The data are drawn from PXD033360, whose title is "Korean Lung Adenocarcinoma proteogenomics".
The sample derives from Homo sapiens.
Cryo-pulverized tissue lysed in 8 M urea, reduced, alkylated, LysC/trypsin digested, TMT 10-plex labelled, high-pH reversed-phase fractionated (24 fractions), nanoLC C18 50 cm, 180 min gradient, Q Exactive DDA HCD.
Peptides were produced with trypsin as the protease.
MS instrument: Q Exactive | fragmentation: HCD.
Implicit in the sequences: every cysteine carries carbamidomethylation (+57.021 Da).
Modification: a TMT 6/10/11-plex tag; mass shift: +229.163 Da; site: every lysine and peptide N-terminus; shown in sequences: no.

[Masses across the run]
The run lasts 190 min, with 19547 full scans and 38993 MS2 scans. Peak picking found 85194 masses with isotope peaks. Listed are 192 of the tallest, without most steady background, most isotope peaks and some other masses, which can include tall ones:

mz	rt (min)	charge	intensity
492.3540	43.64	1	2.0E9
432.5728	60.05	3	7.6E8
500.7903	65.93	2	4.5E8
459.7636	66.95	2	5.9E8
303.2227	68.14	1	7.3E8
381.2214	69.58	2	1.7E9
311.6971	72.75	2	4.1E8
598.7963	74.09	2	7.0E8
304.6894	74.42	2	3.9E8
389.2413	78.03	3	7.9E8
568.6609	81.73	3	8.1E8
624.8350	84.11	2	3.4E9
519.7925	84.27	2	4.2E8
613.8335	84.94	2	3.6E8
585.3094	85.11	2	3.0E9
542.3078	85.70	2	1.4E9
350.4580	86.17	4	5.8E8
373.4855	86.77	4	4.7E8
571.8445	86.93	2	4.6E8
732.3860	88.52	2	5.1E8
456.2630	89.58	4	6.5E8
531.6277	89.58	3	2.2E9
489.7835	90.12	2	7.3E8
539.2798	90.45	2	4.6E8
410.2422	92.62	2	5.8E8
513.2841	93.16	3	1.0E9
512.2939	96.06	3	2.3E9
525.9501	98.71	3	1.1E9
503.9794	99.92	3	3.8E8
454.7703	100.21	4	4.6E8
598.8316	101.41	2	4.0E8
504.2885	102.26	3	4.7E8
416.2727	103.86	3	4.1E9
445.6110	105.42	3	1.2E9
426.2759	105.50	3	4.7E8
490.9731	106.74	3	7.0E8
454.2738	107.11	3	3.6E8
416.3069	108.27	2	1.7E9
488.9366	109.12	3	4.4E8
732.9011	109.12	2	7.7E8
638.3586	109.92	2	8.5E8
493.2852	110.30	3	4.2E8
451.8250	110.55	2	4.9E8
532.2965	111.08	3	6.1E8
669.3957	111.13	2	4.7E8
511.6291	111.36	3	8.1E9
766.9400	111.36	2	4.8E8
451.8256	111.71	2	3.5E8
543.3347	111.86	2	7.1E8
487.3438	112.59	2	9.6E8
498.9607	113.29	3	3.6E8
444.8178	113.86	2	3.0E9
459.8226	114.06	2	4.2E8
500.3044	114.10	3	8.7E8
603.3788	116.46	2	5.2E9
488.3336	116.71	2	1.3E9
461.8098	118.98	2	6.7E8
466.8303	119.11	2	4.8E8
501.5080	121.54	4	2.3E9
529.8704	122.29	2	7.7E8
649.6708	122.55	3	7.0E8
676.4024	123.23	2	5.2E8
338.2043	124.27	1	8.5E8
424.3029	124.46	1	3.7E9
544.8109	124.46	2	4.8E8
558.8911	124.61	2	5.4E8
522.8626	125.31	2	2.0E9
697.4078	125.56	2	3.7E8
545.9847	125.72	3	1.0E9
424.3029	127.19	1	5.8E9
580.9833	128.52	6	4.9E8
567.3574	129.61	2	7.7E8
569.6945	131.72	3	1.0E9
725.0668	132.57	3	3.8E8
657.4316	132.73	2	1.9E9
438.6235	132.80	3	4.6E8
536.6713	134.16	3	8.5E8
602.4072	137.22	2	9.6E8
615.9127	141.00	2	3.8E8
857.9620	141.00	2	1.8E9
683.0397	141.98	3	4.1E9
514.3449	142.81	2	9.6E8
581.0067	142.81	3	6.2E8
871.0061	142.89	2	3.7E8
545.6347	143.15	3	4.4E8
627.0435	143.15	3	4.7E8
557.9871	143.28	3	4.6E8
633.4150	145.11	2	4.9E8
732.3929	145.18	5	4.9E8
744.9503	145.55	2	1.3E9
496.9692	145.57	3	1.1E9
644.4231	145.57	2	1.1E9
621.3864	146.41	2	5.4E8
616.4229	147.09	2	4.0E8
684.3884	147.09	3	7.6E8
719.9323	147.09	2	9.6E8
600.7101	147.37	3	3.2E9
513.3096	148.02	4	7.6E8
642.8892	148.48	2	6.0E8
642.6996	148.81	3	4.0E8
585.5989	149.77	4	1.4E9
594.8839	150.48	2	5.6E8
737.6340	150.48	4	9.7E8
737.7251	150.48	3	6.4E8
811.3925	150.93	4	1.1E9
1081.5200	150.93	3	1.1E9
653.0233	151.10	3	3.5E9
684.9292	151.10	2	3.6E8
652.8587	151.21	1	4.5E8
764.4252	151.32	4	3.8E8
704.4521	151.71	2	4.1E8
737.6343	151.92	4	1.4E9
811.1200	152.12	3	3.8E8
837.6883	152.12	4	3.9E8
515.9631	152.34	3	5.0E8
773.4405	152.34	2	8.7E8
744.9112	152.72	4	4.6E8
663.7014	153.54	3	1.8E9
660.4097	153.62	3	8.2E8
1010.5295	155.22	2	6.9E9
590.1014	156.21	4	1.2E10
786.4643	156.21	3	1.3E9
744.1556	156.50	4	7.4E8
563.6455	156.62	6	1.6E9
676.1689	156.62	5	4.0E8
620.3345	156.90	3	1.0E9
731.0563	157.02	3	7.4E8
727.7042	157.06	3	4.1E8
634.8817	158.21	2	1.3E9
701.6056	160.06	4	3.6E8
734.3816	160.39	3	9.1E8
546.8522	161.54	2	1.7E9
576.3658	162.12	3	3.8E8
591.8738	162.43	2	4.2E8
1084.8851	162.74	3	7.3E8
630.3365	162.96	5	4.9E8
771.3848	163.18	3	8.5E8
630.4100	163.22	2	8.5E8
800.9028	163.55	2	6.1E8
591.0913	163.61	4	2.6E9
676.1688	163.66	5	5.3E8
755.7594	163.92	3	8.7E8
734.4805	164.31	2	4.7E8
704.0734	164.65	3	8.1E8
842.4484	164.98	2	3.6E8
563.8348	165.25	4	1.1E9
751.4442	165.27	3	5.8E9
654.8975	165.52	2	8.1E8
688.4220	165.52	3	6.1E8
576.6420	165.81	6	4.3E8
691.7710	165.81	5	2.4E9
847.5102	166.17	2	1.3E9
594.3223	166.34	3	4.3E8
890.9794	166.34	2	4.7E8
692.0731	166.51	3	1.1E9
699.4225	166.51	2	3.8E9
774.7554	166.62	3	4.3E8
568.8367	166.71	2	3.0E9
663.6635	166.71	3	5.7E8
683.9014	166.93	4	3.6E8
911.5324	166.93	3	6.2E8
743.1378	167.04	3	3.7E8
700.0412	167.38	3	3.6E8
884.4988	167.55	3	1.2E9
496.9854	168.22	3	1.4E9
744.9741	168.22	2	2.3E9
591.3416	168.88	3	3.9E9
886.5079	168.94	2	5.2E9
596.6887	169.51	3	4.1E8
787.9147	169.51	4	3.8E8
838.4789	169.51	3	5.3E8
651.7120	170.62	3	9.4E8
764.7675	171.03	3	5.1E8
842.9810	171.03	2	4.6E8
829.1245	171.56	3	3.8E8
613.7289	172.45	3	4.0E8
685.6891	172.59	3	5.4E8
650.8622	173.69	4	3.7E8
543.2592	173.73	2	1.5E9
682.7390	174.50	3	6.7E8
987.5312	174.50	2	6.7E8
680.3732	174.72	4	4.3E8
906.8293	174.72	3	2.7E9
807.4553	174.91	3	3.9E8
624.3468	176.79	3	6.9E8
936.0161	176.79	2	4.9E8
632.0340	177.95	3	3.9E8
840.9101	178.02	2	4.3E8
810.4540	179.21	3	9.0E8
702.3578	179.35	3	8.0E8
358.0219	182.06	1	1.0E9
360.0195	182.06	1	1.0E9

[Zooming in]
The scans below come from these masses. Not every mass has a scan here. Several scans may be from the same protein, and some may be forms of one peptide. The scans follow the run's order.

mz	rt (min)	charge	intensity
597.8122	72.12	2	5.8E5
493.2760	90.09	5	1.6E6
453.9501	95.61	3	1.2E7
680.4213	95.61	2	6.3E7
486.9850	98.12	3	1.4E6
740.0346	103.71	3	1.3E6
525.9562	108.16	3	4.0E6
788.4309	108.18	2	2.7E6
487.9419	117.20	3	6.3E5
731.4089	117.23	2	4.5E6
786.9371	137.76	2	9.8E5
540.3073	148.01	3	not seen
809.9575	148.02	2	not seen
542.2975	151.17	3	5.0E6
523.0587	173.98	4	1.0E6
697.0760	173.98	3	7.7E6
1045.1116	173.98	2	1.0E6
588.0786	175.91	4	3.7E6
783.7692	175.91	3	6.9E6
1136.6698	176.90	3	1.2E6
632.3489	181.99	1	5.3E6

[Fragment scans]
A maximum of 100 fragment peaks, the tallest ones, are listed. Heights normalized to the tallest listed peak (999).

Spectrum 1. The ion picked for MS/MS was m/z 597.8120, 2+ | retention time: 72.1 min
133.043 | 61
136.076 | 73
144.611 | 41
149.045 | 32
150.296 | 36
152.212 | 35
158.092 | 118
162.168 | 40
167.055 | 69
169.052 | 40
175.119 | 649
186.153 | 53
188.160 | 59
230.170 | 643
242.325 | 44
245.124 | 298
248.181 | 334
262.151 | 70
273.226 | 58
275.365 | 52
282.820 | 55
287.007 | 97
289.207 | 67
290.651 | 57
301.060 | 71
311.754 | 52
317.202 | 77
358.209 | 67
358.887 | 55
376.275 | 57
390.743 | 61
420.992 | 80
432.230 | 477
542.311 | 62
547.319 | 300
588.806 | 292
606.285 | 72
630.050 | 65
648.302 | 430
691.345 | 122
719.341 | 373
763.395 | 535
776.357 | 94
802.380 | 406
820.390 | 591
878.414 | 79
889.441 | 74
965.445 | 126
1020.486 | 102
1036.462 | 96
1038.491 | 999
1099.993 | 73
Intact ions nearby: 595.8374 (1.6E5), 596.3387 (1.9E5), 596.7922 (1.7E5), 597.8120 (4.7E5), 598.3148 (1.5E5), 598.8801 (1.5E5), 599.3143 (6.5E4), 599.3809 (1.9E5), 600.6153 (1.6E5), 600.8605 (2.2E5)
Best hit: SDSEATISR, probability 0.99
Peak assignments: 175.119 (y1) | 262.151 (y2) | 547.319 (y5) | 763.395 (y7) | 878.414 (y8) | 317.202 (b1) | 432.230 (b2) | 648.302 (b4) | 719.341 (b5) | 820.390 (b6) | 158.092 (y1-NH3) | 245.124 (y2-NH3) | 358.209 (y3-NH3) | 802.380 (b6-H2O) | 289.207 (a1) | 691.345 (a5) | 588.806 (prec-H2O(2+)) | 230.170 (intact tag)

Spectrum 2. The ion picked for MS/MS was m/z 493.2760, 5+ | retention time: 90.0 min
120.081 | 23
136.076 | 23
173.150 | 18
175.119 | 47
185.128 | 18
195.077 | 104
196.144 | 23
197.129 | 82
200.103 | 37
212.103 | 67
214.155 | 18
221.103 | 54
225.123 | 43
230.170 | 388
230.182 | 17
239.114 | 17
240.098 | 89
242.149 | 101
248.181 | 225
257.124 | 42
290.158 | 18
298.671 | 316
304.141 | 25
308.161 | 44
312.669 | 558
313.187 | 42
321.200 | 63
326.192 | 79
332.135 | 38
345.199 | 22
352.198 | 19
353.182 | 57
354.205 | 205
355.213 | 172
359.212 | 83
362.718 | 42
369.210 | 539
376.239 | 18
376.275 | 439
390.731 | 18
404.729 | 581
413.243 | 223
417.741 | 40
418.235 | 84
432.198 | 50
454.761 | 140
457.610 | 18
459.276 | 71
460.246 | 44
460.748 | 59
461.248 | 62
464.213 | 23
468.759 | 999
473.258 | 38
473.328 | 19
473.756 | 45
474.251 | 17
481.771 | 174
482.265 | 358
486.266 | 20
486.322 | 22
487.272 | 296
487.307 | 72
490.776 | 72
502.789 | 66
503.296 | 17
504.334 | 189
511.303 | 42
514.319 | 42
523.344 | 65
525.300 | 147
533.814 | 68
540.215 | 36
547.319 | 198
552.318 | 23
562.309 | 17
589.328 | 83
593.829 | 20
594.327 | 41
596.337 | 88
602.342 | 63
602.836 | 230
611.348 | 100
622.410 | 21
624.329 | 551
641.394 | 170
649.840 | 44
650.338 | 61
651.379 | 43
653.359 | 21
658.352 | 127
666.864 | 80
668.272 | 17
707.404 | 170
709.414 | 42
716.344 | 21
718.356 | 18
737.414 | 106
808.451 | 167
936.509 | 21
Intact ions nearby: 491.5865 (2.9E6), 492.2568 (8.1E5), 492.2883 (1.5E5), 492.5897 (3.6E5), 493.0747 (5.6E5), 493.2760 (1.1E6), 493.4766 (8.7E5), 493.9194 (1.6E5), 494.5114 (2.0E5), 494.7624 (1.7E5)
Best hit: EQHLAQLQQLQQM(+15.99)HQK, probability 0.90
Peak assignments: 376.275 (y1) | 504.334 (y2) | 641.394 (y3) | 321.200 (y3(2+)) | 359.212 (b1) | 487.272 (b2) | 624.329 (b3) | 312.669 (b3(2+)) | 737.414 (b4) | 369.210 (b4(2+)) | 808.451 (b5) | 404.729 (b5(2+)) | 936.509 (b6) | 468.759 (b6(2+)) | 525.300 (b7(2+)) | 589.328 (b8(2+)) | 653.359 (b9(2+)) | 486.322 (y2-H2O) | 487.307 (y2-NH3) | 460.246 (b6-NH3(2+)) | 459.276 (a2) | 596.337 (a3) | 709.414 (a4) | 185.128 (int(LA)) | 200.103 (int(AQ)) | 214.155 (int(QL-CO)) | 242.149 (int(QL)) | 257.124 (int(QQ)) | 313.187 (int(LAQ)) | 230.170 (intact tag)

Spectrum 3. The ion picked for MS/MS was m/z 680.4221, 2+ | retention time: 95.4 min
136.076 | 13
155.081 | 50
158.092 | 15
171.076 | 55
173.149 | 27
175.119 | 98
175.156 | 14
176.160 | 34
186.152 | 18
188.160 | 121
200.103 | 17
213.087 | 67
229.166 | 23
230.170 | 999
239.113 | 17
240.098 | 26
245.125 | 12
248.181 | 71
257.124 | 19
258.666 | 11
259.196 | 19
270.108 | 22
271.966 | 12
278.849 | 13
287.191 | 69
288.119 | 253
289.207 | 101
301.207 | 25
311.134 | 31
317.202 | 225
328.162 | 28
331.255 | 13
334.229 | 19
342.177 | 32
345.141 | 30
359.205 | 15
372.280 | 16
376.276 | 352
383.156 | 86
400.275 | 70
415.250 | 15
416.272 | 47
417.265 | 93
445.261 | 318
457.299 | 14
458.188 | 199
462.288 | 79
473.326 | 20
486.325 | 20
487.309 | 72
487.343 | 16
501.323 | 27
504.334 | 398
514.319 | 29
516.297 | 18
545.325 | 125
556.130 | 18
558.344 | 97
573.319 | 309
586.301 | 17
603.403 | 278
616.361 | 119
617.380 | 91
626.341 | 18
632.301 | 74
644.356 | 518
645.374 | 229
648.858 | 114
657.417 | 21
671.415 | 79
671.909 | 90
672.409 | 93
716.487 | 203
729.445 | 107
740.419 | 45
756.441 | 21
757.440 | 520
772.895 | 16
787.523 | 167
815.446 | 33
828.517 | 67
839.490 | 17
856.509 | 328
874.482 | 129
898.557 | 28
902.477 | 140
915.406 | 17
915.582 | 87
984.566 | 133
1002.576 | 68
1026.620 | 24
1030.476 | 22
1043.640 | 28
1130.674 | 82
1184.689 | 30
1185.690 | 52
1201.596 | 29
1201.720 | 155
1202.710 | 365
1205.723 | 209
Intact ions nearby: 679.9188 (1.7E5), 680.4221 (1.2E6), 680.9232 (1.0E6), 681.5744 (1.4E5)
Best hit: SQQALVQK, probability 0.99
Peak assignments: 376.276 (y1) | 504.334 (y2) | 603.403 (y3) | 716.487 (y4) | 787.523 (y5) | 915.582 (y6) | 1043.640 (y7) | 317.202 (b1) | 445.261 (b2) | 573.319 (b3) | 644.356 (b4) | 757.440 (b5) | 856.509 (b6) | 984.566 (b7) | 486.325 (y2-H2O) | 487.309 (y2-NH3) | 898.557 (y6-NH3) | 1026.620 (y7-NH3) | 626.341 (b4-H2O) | 740.419 (b5-NH3) | 839.490 (b6-NH3) | 289.207 (a1) | 417.265 (a2) | 545.325 (a3) | 616.361 (a4) | 729.445 (a5) | 828.517 (a6) | 671.415 (prec-H2O(2+)) | 671.909 (prec-NH3(2+)) | 200.103 (int(QA)) | 257.124 (int(QQ)) | 328.162 (int(QQA)) | 230.170 (intact tag) | 672.409 (prec-NH3(2+) iso1)

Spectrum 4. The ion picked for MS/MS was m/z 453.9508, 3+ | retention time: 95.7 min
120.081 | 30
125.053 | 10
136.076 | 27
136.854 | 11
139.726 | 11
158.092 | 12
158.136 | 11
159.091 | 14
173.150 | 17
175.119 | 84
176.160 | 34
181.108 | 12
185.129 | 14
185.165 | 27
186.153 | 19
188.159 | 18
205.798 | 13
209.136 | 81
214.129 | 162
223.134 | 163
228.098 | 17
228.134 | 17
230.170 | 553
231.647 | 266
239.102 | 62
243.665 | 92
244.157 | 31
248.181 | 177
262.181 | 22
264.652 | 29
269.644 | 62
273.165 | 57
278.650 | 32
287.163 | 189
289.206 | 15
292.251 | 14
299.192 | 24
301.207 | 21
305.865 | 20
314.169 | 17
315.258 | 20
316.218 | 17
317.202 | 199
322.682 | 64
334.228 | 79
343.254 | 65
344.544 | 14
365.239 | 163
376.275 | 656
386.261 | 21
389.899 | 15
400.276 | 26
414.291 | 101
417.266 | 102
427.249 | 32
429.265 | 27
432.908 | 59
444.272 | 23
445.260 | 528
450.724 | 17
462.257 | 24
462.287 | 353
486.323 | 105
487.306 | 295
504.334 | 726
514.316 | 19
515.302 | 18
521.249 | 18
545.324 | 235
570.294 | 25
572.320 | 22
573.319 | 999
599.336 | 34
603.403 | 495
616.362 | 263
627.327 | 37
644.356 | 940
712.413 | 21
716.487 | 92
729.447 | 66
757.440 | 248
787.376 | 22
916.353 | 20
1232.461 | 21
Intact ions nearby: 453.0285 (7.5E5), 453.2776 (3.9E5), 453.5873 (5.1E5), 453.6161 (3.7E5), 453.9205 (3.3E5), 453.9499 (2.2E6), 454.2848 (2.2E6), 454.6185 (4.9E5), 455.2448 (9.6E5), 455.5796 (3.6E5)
The same neutral mass as scan 3, at another charge and at about the same time. Shared peaks include scan 3's b2, b3, b4, b5, y1, y2, y3 and y4.
Best hit: SQQALVQK, probability 0.99
Peak assignments: 376.275 (y1) | 504.334 (y2) | 603.403 (y3) | 716.487 (y4) | 305.865 (y6(3+)) | 317.202 (b1) | 445.260 (b2) | 573.319 (b3) | 644.356 (b4) | 757.440 (b5) | 486.323 (y2-H2O) | 487.306 (y2-NH3) | 244.157 (y2-NH3(2+)) | 427.249 (b2-H2O) | 627.327 (b4-NH3) | 289.206 (a1) | 417.266 (a2) | 545.324 (a3) | 616.362 (a4) | 729.447 (a5) | 185.129 (int(AL)) | 228.134 (int(VQ)) | 230.170 (intact tag)

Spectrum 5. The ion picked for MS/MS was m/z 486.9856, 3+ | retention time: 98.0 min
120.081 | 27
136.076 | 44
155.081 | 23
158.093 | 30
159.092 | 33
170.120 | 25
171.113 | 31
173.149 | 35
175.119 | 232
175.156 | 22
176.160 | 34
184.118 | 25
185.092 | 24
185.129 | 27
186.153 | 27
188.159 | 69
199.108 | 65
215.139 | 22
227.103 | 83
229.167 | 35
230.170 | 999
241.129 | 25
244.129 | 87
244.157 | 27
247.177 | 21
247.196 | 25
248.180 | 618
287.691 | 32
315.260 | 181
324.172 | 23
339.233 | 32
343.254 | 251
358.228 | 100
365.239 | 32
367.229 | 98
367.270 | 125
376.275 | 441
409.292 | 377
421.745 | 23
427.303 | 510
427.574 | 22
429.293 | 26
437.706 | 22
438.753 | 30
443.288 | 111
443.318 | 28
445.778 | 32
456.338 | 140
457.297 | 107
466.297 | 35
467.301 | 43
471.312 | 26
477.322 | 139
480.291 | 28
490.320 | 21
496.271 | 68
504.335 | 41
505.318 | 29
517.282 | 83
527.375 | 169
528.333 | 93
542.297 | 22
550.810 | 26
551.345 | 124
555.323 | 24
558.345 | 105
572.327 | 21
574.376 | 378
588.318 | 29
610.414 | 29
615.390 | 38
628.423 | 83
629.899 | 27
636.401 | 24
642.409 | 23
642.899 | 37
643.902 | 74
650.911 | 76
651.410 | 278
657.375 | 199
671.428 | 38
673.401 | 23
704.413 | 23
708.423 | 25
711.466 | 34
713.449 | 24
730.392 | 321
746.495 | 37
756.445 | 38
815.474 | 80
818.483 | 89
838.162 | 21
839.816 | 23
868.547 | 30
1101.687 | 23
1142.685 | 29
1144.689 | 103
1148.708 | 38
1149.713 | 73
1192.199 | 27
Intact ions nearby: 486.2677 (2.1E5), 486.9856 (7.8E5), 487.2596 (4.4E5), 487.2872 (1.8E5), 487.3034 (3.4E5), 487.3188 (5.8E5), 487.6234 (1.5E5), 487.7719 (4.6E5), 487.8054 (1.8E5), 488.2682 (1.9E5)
Best hit: ILATTRPTK, probability 0.99
Peak assignments: 376.275 (y1) | 477.322 (y2) | 574.376 (y3) | 287.691 (y3(2+)) | 343.254 (b1) | 456.338 (b2) | 527.375 (b3) | 628.423 (b4) | 443.288 (b6(2+)) | 713.449 (y4-NH3) | 610.414 (b4-H2O) | 711.466 (b5-H2O) | 868.547 (b6-NH3) | 315.260 (a1) | 230.170 (intact tag)

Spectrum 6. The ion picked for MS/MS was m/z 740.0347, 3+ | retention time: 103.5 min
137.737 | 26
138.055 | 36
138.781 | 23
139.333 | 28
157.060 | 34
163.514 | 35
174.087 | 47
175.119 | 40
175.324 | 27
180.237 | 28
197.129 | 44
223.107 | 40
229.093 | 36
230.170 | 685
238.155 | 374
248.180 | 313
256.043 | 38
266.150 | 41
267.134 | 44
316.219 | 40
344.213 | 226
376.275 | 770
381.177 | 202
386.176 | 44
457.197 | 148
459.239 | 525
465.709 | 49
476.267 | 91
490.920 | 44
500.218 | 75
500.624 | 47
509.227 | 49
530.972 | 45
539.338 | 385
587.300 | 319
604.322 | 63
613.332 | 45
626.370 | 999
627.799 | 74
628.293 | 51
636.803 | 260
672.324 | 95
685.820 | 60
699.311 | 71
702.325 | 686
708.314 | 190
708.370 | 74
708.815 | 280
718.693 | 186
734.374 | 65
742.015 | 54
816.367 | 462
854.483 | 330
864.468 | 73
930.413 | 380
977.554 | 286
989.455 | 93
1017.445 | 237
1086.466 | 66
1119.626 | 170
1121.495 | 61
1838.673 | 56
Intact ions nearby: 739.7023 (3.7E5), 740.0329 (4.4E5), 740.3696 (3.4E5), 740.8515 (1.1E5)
Best hit: NDQDNNSSM(+15.99)IDISYK, probability 0.90
Peak assignments: 376.275 (y1) | 539.338 (y2) | 626.370 (y3) | 854.483 (y5) | 344.213 (b1) | 459.239 (b2) | 587.300 (b3) | 702.325 (b4) | 816.367 (b5) | 930.413 (b6) | 1017.445 (b7) | 1086.466 (b8-H2O) | 316.219 (a1) | 718.693 (prec-CH4SO(3+)) | 229.093 (int(NN)) | 230.170 (intact tag)

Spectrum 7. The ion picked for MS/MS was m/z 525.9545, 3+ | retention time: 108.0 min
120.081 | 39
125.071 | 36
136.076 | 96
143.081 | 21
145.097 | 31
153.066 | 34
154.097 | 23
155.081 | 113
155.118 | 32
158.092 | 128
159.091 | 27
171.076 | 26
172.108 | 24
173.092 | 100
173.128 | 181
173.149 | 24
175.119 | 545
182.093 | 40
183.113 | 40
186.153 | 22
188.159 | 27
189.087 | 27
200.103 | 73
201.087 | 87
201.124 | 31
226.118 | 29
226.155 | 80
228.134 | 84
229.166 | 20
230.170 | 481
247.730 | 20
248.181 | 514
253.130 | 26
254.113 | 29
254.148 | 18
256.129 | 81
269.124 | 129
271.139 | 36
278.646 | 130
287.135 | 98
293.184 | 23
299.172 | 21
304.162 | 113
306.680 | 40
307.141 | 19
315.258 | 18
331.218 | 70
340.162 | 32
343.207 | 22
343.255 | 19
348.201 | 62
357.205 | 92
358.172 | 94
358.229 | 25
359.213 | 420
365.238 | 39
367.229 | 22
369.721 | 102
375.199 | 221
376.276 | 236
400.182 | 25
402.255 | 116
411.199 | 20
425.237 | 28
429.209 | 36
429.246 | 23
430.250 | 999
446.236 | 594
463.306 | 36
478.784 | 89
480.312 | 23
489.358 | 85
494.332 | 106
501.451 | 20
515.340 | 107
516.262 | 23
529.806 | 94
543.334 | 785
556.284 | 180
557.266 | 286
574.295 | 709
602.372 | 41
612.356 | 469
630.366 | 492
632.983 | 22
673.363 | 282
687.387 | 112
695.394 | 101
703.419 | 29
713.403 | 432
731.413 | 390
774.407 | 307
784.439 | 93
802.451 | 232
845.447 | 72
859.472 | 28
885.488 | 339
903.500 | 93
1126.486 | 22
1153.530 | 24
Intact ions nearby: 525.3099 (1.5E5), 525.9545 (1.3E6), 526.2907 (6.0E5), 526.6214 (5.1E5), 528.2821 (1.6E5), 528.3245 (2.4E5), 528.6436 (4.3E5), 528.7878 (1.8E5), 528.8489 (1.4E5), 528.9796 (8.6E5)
Best hit: EALSTATVQAAER, probability 0.99
Peak assignments: 175.119 (y1) | 304.162 (y2) | 375.199 (y3) | 446.236 (y4) | 574.295 (y5) | 673.363 (y6) | 774.407 (y7) | 845.447 (y8) | 359.213 (b1) | 430.250 (b2) | 543.334 (b3) | 630.366 (b4) | 731.413 (b5) | 802.451 (b6) | 903.500 (b7) | 158.092 (y1-NH3) | 287.135 (y2-NH3) | 358.172 (y3-NH3) | 429.209 (y4-NH3) | 556.284 (y5-H2O) | 557.266 (y5-NH3) | 278.646 (y5-H2O(2+)) | 612.356 (b4-H2O) | 713.403 (b5-H2O) | 784.439 (b6-H2O) | 885.488 (b7-H2O) | 331.218 (a1) | 402.255 (a2) | 515.340 (a3) | 602.372 (a4) | 703.419 (a5) | 143.081 (int(AA)) | 145.097 (int(TA-CO)) | 155.081 (int(TA-H2O)) | 171.076 (int(ST-H2O)) | 172.108 (int(QA-CO)) | 173.092 (int(TA)) | 173.128 (int(LS-CO)) | 183.113 (int(LS-H2O)) | 189.087 (int(ST)) | 200.103 (int(QA)) | 201.087 (int(AE)) | 201.124 (int(LS)) | 228.134 (int(VQ)) | 271.139 (int(QAA)) | 299.172 (int(VQA)) | 400.182 (int(QAAE)) | 230.170 (intact tag)

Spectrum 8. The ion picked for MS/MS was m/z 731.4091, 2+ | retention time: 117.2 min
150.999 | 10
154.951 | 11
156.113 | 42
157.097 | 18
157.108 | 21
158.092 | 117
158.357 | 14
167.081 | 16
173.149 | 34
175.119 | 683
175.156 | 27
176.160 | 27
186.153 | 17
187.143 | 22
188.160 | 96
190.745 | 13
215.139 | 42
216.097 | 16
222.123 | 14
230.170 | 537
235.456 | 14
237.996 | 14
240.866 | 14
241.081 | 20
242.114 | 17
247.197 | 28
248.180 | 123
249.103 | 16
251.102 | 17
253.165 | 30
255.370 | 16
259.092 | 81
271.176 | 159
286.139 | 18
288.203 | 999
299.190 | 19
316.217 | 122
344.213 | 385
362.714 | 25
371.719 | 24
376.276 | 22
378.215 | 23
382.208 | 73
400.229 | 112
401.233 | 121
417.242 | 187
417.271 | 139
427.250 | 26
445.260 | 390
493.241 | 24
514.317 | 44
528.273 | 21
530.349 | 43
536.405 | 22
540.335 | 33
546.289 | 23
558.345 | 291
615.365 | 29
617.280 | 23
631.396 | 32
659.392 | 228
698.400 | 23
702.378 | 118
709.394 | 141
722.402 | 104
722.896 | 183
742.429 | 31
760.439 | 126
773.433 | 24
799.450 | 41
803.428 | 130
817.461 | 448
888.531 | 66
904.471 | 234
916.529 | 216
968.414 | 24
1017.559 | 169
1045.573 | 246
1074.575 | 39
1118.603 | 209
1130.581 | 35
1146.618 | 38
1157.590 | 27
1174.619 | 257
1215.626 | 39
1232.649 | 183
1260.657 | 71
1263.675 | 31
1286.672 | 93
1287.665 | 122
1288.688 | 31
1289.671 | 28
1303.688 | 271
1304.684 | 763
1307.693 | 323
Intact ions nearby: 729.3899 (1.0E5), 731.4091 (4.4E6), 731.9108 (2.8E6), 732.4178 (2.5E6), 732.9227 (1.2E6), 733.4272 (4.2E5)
Best hit: NTLTTGVEEIR, probability 0.99
Peak assignments: 175.119 (y1) | 288.203 (y2) | 417.242 (y3) | 546.289 (y4) | 702.378 (y6) | 803.428 (y7) | 904.471 (y8) | 1017.559 (y9) | 1118.603 (y10) | 344.213 (b1) | 445.260 (b2) | 558.345 (b3) | 659.392 (b4) | 760.439 (b5) | 817.461 (b6) | 916.529 (b7) | 1045.573 (b8) | 1174.619 (b9) | 157.108 (y1-H2O) | 158.092 (y1-NH3) | 271.176 (y2-NH3) | 528.273 (y4-H2O) | 427.250 (b2-H2O) | 540.335 (b3-H2O) | 742.429 (b5-H2O) | 799.450 (b6-H2O) | 1157.590 (b9-NH3) | 316.217 (a1) | 530.349 (a3) | 631.396 (a4) | 888.531 (a7) | 1146.618 (a9) | 722.402 (prec-H2O(2+)) | 722.896 (prec-NH3(2+)) | 157.097 (int(GV)) | 187.143 (int(TL-CO)) | 215.139 (int(TL)) | 241.081 (int(EE-H2O)) | 259.092 (int(EE)) | 286.139 (int(GVE)) | 230.170 (intact tag)

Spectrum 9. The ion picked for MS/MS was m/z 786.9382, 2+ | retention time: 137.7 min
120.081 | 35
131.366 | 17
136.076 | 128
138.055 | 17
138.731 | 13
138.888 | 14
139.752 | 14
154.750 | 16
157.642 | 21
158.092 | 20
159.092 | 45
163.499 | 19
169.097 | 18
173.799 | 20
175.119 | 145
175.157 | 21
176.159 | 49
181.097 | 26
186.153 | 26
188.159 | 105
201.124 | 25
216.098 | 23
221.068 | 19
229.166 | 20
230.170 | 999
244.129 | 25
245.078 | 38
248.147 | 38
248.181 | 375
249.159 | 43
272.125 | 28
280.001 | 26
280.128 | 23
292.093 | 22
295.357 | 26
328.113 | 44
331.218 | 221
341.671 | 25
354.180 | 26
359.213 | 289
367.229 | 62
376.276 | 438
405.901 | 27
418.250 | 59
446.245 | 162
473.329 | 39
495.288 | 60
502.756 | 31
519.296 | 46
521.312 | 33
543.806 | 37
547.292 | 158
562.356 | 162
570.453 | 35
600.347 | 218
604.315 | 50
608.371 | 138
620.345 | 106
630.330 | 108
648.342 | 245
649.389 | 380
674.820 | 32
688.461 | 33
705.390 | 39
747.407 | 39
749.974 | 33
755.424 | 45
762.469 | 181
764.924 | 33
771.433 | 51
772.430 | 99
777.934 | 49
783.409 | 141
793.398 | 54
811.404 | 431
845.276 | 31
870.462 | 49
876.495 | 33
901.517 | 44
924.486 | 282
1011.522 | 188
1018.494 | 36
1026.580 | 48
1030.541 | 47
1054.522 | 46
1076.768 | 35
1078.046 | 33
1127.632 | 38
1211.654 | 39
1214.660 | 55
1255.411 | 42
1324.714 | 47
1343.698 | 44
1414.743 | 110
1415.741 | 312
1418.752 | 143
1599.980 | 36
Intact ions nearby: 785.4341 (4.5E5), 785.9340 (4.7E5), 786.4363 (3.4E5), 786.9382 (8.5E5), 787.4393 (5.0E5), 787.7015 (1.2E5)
Best hit: ESTTYISWK, probability 0.99
Peak assignments: 376.276 (y1) | 562.356 (y2) | 649.389 (y3) | 762.469 (y4) | 1026.580 (y6) | 1127.632 (y7) | 1214.660 (y8) | 359.213 (b1) | 446.245 (b2) | 547.292 (b3) | 648.342 (b4) | 811.404 (b5) | 924.486 (b6) | 1011.522 (b7) | 630.330 (b4-H2O) | 793.398 (b5-H2O) | 331.218 (a1) | 418.250 (a2) | 519.296 (a3) | 620.345 (a4) | 783.409 (a5) | 777.934 (prec-H2O(2+)) | 201.124 (int(IS)) | 136.076 (imm(Y)) | 159.092 (imm(W)) | 230.170 (intact tag)

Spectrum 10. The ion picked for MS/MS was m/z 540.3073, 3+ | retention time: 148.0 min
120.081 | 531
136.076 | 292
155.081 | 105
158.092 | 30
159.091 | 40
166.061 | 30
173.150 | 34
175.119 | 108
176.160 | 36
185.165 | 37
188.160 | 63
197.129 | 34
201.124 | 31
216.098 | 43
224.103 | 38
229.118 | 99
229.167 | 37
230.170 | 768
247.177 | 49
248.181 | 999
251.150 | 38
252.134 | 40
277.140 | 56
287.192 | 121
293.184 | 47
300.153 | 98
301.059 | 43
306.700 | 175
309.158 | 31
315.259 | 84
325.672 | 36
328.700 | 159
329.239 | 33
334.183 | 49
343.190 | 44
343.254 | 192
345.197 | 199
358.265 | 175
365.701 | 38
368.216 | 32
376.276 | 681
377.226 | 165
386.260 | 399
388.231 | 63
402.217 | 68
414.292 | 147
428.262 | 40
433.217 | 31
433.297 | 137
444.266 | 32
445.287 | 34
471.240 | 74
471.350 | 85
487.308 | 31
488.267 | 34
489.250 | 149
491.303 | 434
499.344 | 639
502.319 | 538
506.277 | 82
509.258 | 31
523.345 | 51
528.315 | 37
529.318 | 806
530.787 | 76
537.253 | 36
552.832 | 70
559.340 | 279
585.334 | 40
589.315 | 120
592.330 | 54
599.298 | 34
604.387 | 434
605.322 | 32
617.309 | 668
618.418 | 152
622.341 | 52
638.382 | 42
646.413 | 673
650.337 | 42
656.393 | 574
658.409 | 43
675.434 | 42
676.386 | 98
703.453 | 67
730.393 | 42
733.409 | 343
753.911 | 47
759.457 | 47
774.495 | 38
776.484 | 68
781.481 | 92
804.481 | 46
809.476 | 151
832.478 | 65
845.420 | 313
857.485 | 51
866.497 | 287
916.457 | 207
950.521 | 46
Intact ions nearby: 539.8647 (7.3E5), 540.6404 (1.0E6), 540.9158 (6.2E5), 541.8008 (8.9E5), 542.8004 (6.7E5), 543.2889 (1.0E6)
Best hit: N(+0.98)GSQIDAVLDK, probability 0.99
Peak assignments: 376.276 (y1) | 491.303 (y2) | 604.387 (y3) | 703.453 (y4) | 774.495 (y5) | 345.197 (b1) | 402.217 (b2) | 489.250 (b3) | 617.309 (b4) | 730.393 (b5) | 845.420 (b6) | 916.457 (b7) | 358.265 (y1-H2O) | 471.240 (b3-H2O) | 599.298 (b4-H2O) | 589.315 (a4) | 300.153 (int(IDA)) | 230.170 (intact tag)

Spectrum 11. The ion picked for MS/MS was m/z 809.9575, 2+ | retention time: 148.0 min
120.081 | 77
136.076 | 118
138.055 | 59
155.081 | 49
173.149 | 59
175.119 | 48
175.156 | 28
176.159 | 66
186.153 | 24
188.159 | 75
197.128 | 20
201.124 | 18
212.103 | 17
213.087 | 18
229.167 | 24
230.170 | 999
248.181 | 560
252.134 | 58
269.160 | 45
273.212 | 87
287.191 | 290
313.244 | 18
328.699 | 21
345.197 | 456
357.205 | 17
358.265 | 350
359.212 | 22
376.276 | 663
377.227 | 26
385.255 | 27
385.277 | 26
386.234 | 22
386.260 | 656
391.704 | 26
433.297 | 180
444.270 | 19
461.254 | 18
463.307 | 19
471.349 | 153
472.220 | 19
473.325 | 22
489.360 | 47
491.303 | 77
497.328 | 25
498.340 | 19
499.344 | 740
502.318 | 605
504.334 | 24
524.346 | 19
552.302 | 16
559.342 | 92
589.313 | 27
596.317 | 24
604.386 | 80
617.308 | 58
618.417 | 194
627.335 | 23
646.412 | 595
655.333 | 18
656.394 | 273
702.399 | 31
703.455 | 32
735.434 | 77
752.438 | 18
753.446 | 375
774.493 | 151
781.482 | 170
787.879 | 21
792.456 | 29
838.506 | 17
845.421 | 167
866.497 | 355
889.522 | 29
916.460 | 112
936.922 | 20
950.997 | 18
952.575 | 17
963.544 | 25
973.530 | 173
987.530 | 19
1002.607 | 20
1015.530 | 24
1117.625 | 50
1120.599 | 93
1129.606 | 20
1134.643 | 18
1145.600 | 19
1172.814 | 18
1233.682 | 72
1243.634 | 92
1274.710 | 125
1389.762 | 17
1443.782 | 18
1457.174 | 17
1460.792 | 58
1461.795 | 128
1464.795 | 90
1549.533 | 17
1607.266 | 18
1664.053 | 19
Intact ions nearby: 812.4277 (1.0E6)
The same neutral mass as scan 10, in a different charge state and at about the same time. Recurring here: scan 10's b4, b6, b7, y1, y2, y3, y4 and y5.
Best hit: N(+0.98)GSQIDAVLDK, probability 0.99
Peak assignments: 376.276 (y1) | 491.303 (y2) | 604.386 (y3) | 703.455 (y4) | 774.493 (y5) | 889.522 (y6) | 1002.607 (y7) | 1274.710 (y10) | 345.197 (b1) | 617.308 (b4) | 845.421 (b6) | 916.460 (b7) | 1015.530 (b8) | 1243.634 (b10) | 358.265 (y1-H2O) | 472.220 (b3-NH3) | 461.254 (a3) | 589.313 (a4) | 987.530 (a8) | 230.170 (intact tag)

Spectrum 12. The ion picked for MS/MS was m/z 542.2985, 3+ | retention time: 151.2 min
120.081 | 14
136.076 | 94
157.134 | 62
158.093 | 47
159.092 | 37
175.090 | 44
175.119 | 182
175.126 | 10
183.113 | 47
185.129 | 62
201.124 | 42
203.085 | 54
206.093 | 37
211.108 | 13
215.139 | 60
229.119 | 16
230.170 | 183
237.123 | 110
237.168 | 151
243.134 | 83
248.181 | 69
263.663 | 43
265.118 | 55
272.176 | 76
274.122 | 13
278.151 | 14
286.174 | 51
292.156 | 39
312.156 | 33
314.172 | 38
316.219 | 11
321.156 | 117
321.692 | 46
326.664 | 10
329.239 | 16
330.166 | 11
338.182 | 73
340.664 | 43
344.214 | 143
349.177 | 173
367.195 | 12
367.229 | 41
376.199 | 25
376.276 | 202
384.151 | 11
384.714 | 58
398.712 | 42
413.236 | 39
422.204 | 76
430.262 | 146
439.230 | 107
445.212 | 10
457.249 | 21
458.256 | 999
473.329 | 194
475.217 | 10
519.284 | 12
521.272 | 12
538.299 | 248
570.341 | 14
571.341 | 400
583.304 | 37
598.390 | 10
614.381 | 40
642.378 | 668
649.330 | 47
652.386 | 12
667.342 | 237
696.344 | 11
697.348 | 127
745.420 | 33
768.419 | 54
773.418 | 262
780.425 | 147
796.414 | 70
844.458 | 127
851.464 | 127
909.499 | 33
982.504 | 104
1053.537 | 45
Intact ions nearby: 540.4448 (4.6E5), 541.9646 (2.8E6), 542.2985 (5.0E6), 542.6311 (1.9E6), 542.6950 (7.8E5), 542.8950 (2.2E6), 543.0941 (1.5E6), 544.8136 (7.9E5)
Best hit: NNIAMALEVTYR at M+1, probability 0.99
Peak assignments: 175.119 (y1) | 338.182 (y2) | 439.230 (y3) | 538.299 (y4) | 667.342 (y5) | 780.425 (y6) | 851.464 (y7) | 982.504 (y8) | 1053.537 (y9) | 344.214 (b1) | 458.256 (b2) | 571.341 (b3) | 642.378 (b4) | 773.418 (b5) | 844.458 (b6) | 158.093 (y1-NH3) | 321.156 (y2-NH3) | 422.204 (y3-NH3) | 521.272 (y4-NH3) | 649.330 (y5-H2O) | 316.219 (a1) | 430.262 (a2) | 614.381 (a4) | 745.420 (a5) | 157.134 (int(IA-CO)) | 175.090 (int(AM-CO)) | 183.113 (int(VT-H2O)) | 185.129 (int(IA)) | 201.124 (int(VT)) | 203.085 (int(AM)) | 211.108 (int(EV-H2O)) | 215.139 (int(LE-CO)) | 229.119 (int(EV)) | 237.123 (int(TY-CO)) | 243.134 (int(LE)) | 265.118 (int(TY)) | 274.122 (int(AMA)) | 312.156 (int(EVT-H2O)) | 314.172 (int(ALE)) | 330.166 (int(EVT)) | 445.212 (int(MALE)) | 136.076 (imm(Y)) | 230.170 (intact tag)

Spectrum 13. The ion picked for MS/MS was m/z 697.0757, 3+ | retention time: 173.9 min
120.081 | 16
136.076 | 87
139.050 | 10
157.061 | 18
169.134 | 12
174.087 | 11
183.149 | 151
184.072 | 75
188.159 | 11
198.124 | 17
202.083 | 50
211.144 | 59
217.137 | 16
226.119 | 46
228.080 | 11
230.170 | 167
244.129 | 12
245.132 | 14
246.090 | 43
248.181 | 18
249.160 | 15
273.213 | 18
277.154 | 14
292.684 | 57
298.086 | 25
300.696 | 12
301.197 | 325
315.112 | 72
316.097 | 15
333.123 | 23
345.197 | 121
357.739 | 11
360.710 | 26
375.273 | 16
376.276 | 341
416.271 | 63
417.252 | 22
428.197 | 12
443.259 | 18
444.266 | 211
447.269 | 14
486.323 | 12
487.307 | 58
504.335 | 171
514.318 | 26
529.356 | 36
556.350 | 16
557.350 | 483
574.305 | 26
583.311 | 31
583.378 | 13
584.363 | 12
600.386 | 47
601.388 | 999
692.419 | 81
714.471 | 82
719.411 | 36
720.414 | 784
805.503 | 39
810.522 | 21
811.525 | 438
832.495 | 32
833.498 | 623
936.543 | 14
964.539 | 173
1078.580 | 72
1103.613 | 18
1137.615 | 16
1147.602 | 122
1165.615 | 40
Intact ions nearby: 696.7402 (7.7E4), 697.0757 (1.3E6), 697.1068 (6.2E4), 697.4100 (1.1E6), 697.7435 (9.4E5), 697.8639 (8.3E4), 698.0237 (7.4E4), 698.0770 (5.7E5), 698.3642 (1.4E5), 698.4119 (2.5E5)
Best hit: DVLYLMNSIPLPQK, probability 0.99
Peak assignments: 376.276 (y1) | 504.335 (y2) | 601.388 (y3) | 301.197 (y3(2+)) | 714.471 (y4) | 357.739 (y4(2+)) | 811.525 (y5) | 345.197 (b1) | 444.266 (b2) | 557.350 (b3) | 720.414 (b4) | 833.498 (b5) | 964.539 (b6) | 1078.580 (b7) | 1165.615 (b8) | 486.323 (y2-H2O) | 487.307 (y2-NH3) | 583.378 (y3-H2O) | 584.363 (y3-NH3) | 292.684 (y3-NH3(2+)) | 1147.602 (b8-H2O) | 416.271 (a2) | 529.356 (a3) | 692.419 (a4) | 805.503 (a5) | 936.543 (a6) | 1137.615 (a8) | 174.087 (int(NS-CO)) | 183.149 (int(IP-CO)) | 184.072 (int(NS-H2O)) | 198.124 (int(PQ-CO)) | 202.083 (int(NS)) | 211.144 (int(IP)) | 217.137 (int(LM-CO)) | 226.119 (int(PQ)) | 245.132 (int(LM)) | 246.090 (int(MN)) | 249.160 (int(LY-CO)) | 277.154 (int(LY)) | 315.112 (int(MNS-H2O)) | 333.123 (int(MNS)) | 136.076 (imm(Y)) | 230.170 (intact tag)

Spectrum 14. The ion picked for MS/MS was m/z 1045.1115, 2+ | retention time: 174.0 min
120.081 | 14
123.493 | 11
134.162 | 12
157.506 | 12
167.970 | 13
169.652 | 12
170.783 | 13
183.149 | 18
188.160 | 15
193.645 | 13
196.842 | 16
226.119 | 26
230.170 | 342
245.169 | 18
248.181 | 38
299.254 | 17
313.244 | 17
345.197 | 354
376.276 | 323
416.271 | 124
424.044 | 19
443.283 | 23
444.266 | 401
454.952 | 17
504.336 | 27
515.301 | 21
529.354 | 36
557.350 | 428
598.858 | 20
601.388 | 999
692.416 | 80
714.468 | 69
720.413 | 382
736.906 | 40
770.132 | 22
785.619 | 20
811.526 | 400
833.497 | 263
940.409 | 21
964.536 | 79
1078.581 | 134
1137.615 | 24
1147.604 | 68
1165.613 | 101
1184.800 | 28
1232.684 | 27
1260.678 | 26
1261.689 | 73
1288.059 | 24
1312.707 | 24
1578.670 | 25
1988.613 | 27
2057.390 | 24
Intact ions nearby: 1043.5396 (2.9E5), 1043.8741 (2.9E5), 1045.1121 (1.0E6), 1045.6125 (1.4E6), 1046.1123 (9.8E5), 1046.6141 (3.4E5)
Same neutral mass as scan 13, in a different charge state and at about the same time. Shared peaks include that scan's b6, b7, b8, y1, y2, y3, y4 and y5.
Best hit: DVLYLMNSIPLPQK, probability 0.99
Peak assignments: 376.276 (y1) | 504.336 (y2) | 601.388 (y3) | 714.468 (y4) | 811.526 (y5) | 345.197 (b1) | 444.266 (b2) | 557.350 (b3) | 720.413 (b4) | 833.497 (b5) | 964.536 (b6) | 1078.581 (b7) | 1165.613 (b8) | 1147.604 (b8-H2O) | 1260.678 (b9-H2O) | 416.271 (a2) | 529.354 (a3) | 692.416 (a4) | 1137.615 (a8) | 226.119 (int(PQ)) | 230.170 (intact tag)

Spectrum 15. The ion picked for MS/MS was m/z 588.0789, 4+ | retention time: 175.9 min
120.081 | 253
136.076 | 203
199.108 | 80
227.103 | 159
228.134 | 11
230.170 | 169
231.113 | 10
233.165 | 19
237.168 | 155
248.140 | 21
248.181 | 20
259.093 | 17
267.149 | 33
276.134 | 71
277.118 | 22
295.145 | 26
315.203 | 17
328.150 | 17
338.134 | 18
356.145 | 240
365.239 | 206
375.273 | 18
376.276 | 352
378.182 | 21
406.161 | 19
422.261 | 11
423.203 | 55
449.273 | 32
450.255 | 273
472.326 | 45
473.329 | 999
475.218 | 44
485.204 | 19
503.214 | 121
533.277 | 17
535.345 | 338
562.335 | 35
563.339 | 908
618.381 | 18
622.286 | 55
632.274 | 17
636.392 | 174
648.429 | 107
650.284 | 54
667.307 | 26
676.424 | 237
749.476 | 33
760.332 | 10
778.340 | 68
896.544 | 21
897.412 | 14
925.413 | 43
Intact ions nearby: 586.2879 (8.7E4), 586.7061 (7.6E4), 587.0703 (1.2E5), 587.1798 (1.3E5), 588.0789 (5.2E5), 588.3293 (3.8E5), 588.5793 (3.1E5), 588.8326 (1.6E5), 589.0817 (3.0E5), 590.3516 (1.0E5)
Best hit: YGLIPEEFFQFLYPK, probability 0.99
Peak assignments: 376.276 (y1) | 473.329 (y2) | 237.168 (y2(2+)) | 636.392 (y3) | 749.476 (y4) | 896.544 (y5) | 450.255 (b2) | 563.339 (b3) | 676.424 (b4) | 618.381 (y3-H2O) | 365.239 (a1) | 422.261 (a2) | 535.345 (a3) | 648.429 (a4) | 199.108 (int(PE-CO)) | 227.103 (int(PE)) | 248.140 (int(FQ-CO)) | 259.093 (int(EE)) | 267.149 (int(FF-CO)) | 276.134 (int(FQ)) | 277.118 (int(EF)) | 295.145 (int(FF)) | 338.134 (int(PEE-H2O)) | 356.145 (int(PEE)) | 406.161 (int(EEF)) | 423.203 (int(FFQ)) | 503.214 (int(PEEF)) | 650.284 (int(PEEFF)) | 778.340 (int(PEEFFQ)) | 120.081 (imm(F)) | 136.076 (imm(Y)) | 230.170 (intact tag)

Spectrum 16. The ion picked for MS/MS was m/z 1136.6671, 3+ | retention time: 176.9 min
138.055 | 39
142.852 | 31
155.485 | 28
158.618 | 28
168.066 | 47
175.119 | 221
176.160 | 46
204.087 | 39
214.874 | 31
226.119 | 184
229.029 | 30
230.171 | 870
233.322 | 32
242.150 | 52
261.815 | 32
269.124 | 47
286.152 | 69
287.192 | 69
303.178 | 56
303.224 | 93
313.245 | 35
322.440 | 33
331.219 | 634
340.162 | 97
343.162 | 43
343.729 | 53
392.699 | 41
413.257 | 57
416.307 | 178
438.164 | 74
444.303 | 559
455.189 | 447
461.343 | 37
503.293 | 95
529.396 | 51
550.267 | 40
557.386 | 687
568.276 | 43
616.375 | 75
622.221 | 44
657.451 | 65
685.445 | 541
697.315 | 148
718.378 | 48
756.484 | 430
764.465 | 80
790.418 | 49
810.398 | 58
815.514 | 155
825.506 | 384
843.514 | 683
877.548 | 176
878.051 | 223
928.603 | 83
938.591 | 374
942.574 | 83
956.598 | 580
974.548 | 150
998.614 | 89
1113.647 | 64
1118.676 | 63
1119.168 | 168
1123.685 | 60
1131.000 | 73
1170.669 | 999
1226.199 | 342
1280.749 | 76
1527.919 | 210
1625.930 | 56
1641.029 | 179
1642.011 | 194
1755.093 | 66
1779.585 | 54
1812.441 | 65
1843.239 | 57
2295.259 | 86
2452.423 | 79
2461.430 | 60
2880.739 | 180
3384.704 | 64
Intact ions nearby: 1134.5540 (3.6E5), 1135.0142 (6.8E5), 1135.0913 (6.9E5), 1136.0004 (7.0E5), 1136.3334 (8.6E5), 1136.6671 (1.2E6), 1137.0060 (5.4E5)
Best hit: TILQASLPQN(+0.98)DIEILKPVNMLLSIQR at M+1, probability 0.85
Peak assignments: 175.119 (y1) | 303.178 (y2) | 503.293 (y4) | 616.375 (y5) | 974.548 (y8) | 1170.669 (y10) | 1527.919 (y11) | 764.465 (y11(2+)) | 877.548 (y13(2+)) | 998.614 (y15(2+)) | 1113.647 (y17(2+)) | 1226.199 (y19(2+)) | 331.219 (b1) | 444.303 (b2) | 557.386 (b3) | 685.445 (b4) | 756.484 (b5) | 843.514 (b6) | 956.598 (b7) | 1119.168 (b16(2+)) | 286.152 (y2-NH3) | 825.506 (b6-H2O) | 938.591 (b7-H2O) | 303.224 (a1) | 416.307 (a2) | 529.396 (a3) | 657.451 (a4) | 815.514 (a6) | 928.603 (a7) | 226.119 (int(PQ)) | 242.150 (int(LQ)) | 230.171 (intact tag) | 878.051 (y13(2+) iso1)

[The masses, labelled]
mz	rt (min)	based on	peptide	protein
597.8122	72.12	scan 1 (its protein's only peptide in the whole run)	SDSEATISR	CEP170 (rests on one peptide)
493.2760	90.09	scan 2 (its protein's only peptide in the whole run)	EQHLAQLQQLQQM(+15.99)HQK	YLPM1 (rests on one peptide)
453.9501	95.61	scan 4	SQQALVQK	ATP5PB
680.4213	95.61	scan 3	SQQALVQK	ATP5PB
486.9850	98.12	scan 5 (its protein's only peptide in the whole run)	ILATTRPTK	NDNF (rests on one peptide)
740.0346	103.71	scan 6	NDQDNNSSM(+15.99)IDISYK	VPS13C
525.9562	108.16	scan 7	EALSTATVQAAER	VPS13C
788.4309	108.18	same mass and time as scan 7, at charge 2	EALSTATVQAAER	VPS13C
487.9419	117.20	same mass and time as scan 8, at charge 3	NTLTTGVEEIR	VPS13C
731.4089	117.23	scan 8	NTLTTGVEEIR	VPS13C
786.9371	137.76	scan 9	ESTTYISWK	VPS13C
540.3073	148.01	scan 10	N(+0.98)GSQIDAVLDK	VPS13C
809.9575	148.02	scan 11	N(+0.98)GSQIDAVLDK	VPS13C
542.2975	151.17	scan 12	NNIAMALEVTYR at M+1	ATP5PB
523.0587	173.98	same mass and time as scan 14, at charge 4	DVLYLMNSIPLPQK	VPS13C
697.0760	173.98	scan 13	DVLYLMNSIPLPQK	VPS13C
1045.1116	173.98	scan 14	DVLYLMNSIPLPQK	VPS13C
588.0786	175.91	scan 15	YGLIPEEFFQFLYPK	ATP5PB
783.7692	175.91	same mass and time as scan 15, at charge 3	YGLIPEEFFQFLYPK	ATP5PB
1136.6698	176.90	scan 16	TILQASLPQN(+0.98)DIEILKPVNMLLSIQR at M+1	VPS13C
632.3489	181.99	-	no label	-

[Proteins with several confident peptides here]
- Scans 3, 4, 12 and 15: 3 peptides of ATP synthase peripheral stalk subunit b, mitochondrial (ATP5PB, P24539). These scans cover residues 56-70, 155-162 and 172-183 of its 256 residues.
- Scans 6, 7, 8, 9, 10, 11, 13, 14 and 16: 7 peptides of Intermembrane lipid transfer protein VPS13C (VPS13C, Q709C8). These scans cover residues 824-837, 1408-1418, 1727-1739, 1819-1844, 2019-2033, 2037-2047 and 2604-2612 of its 3753 residues.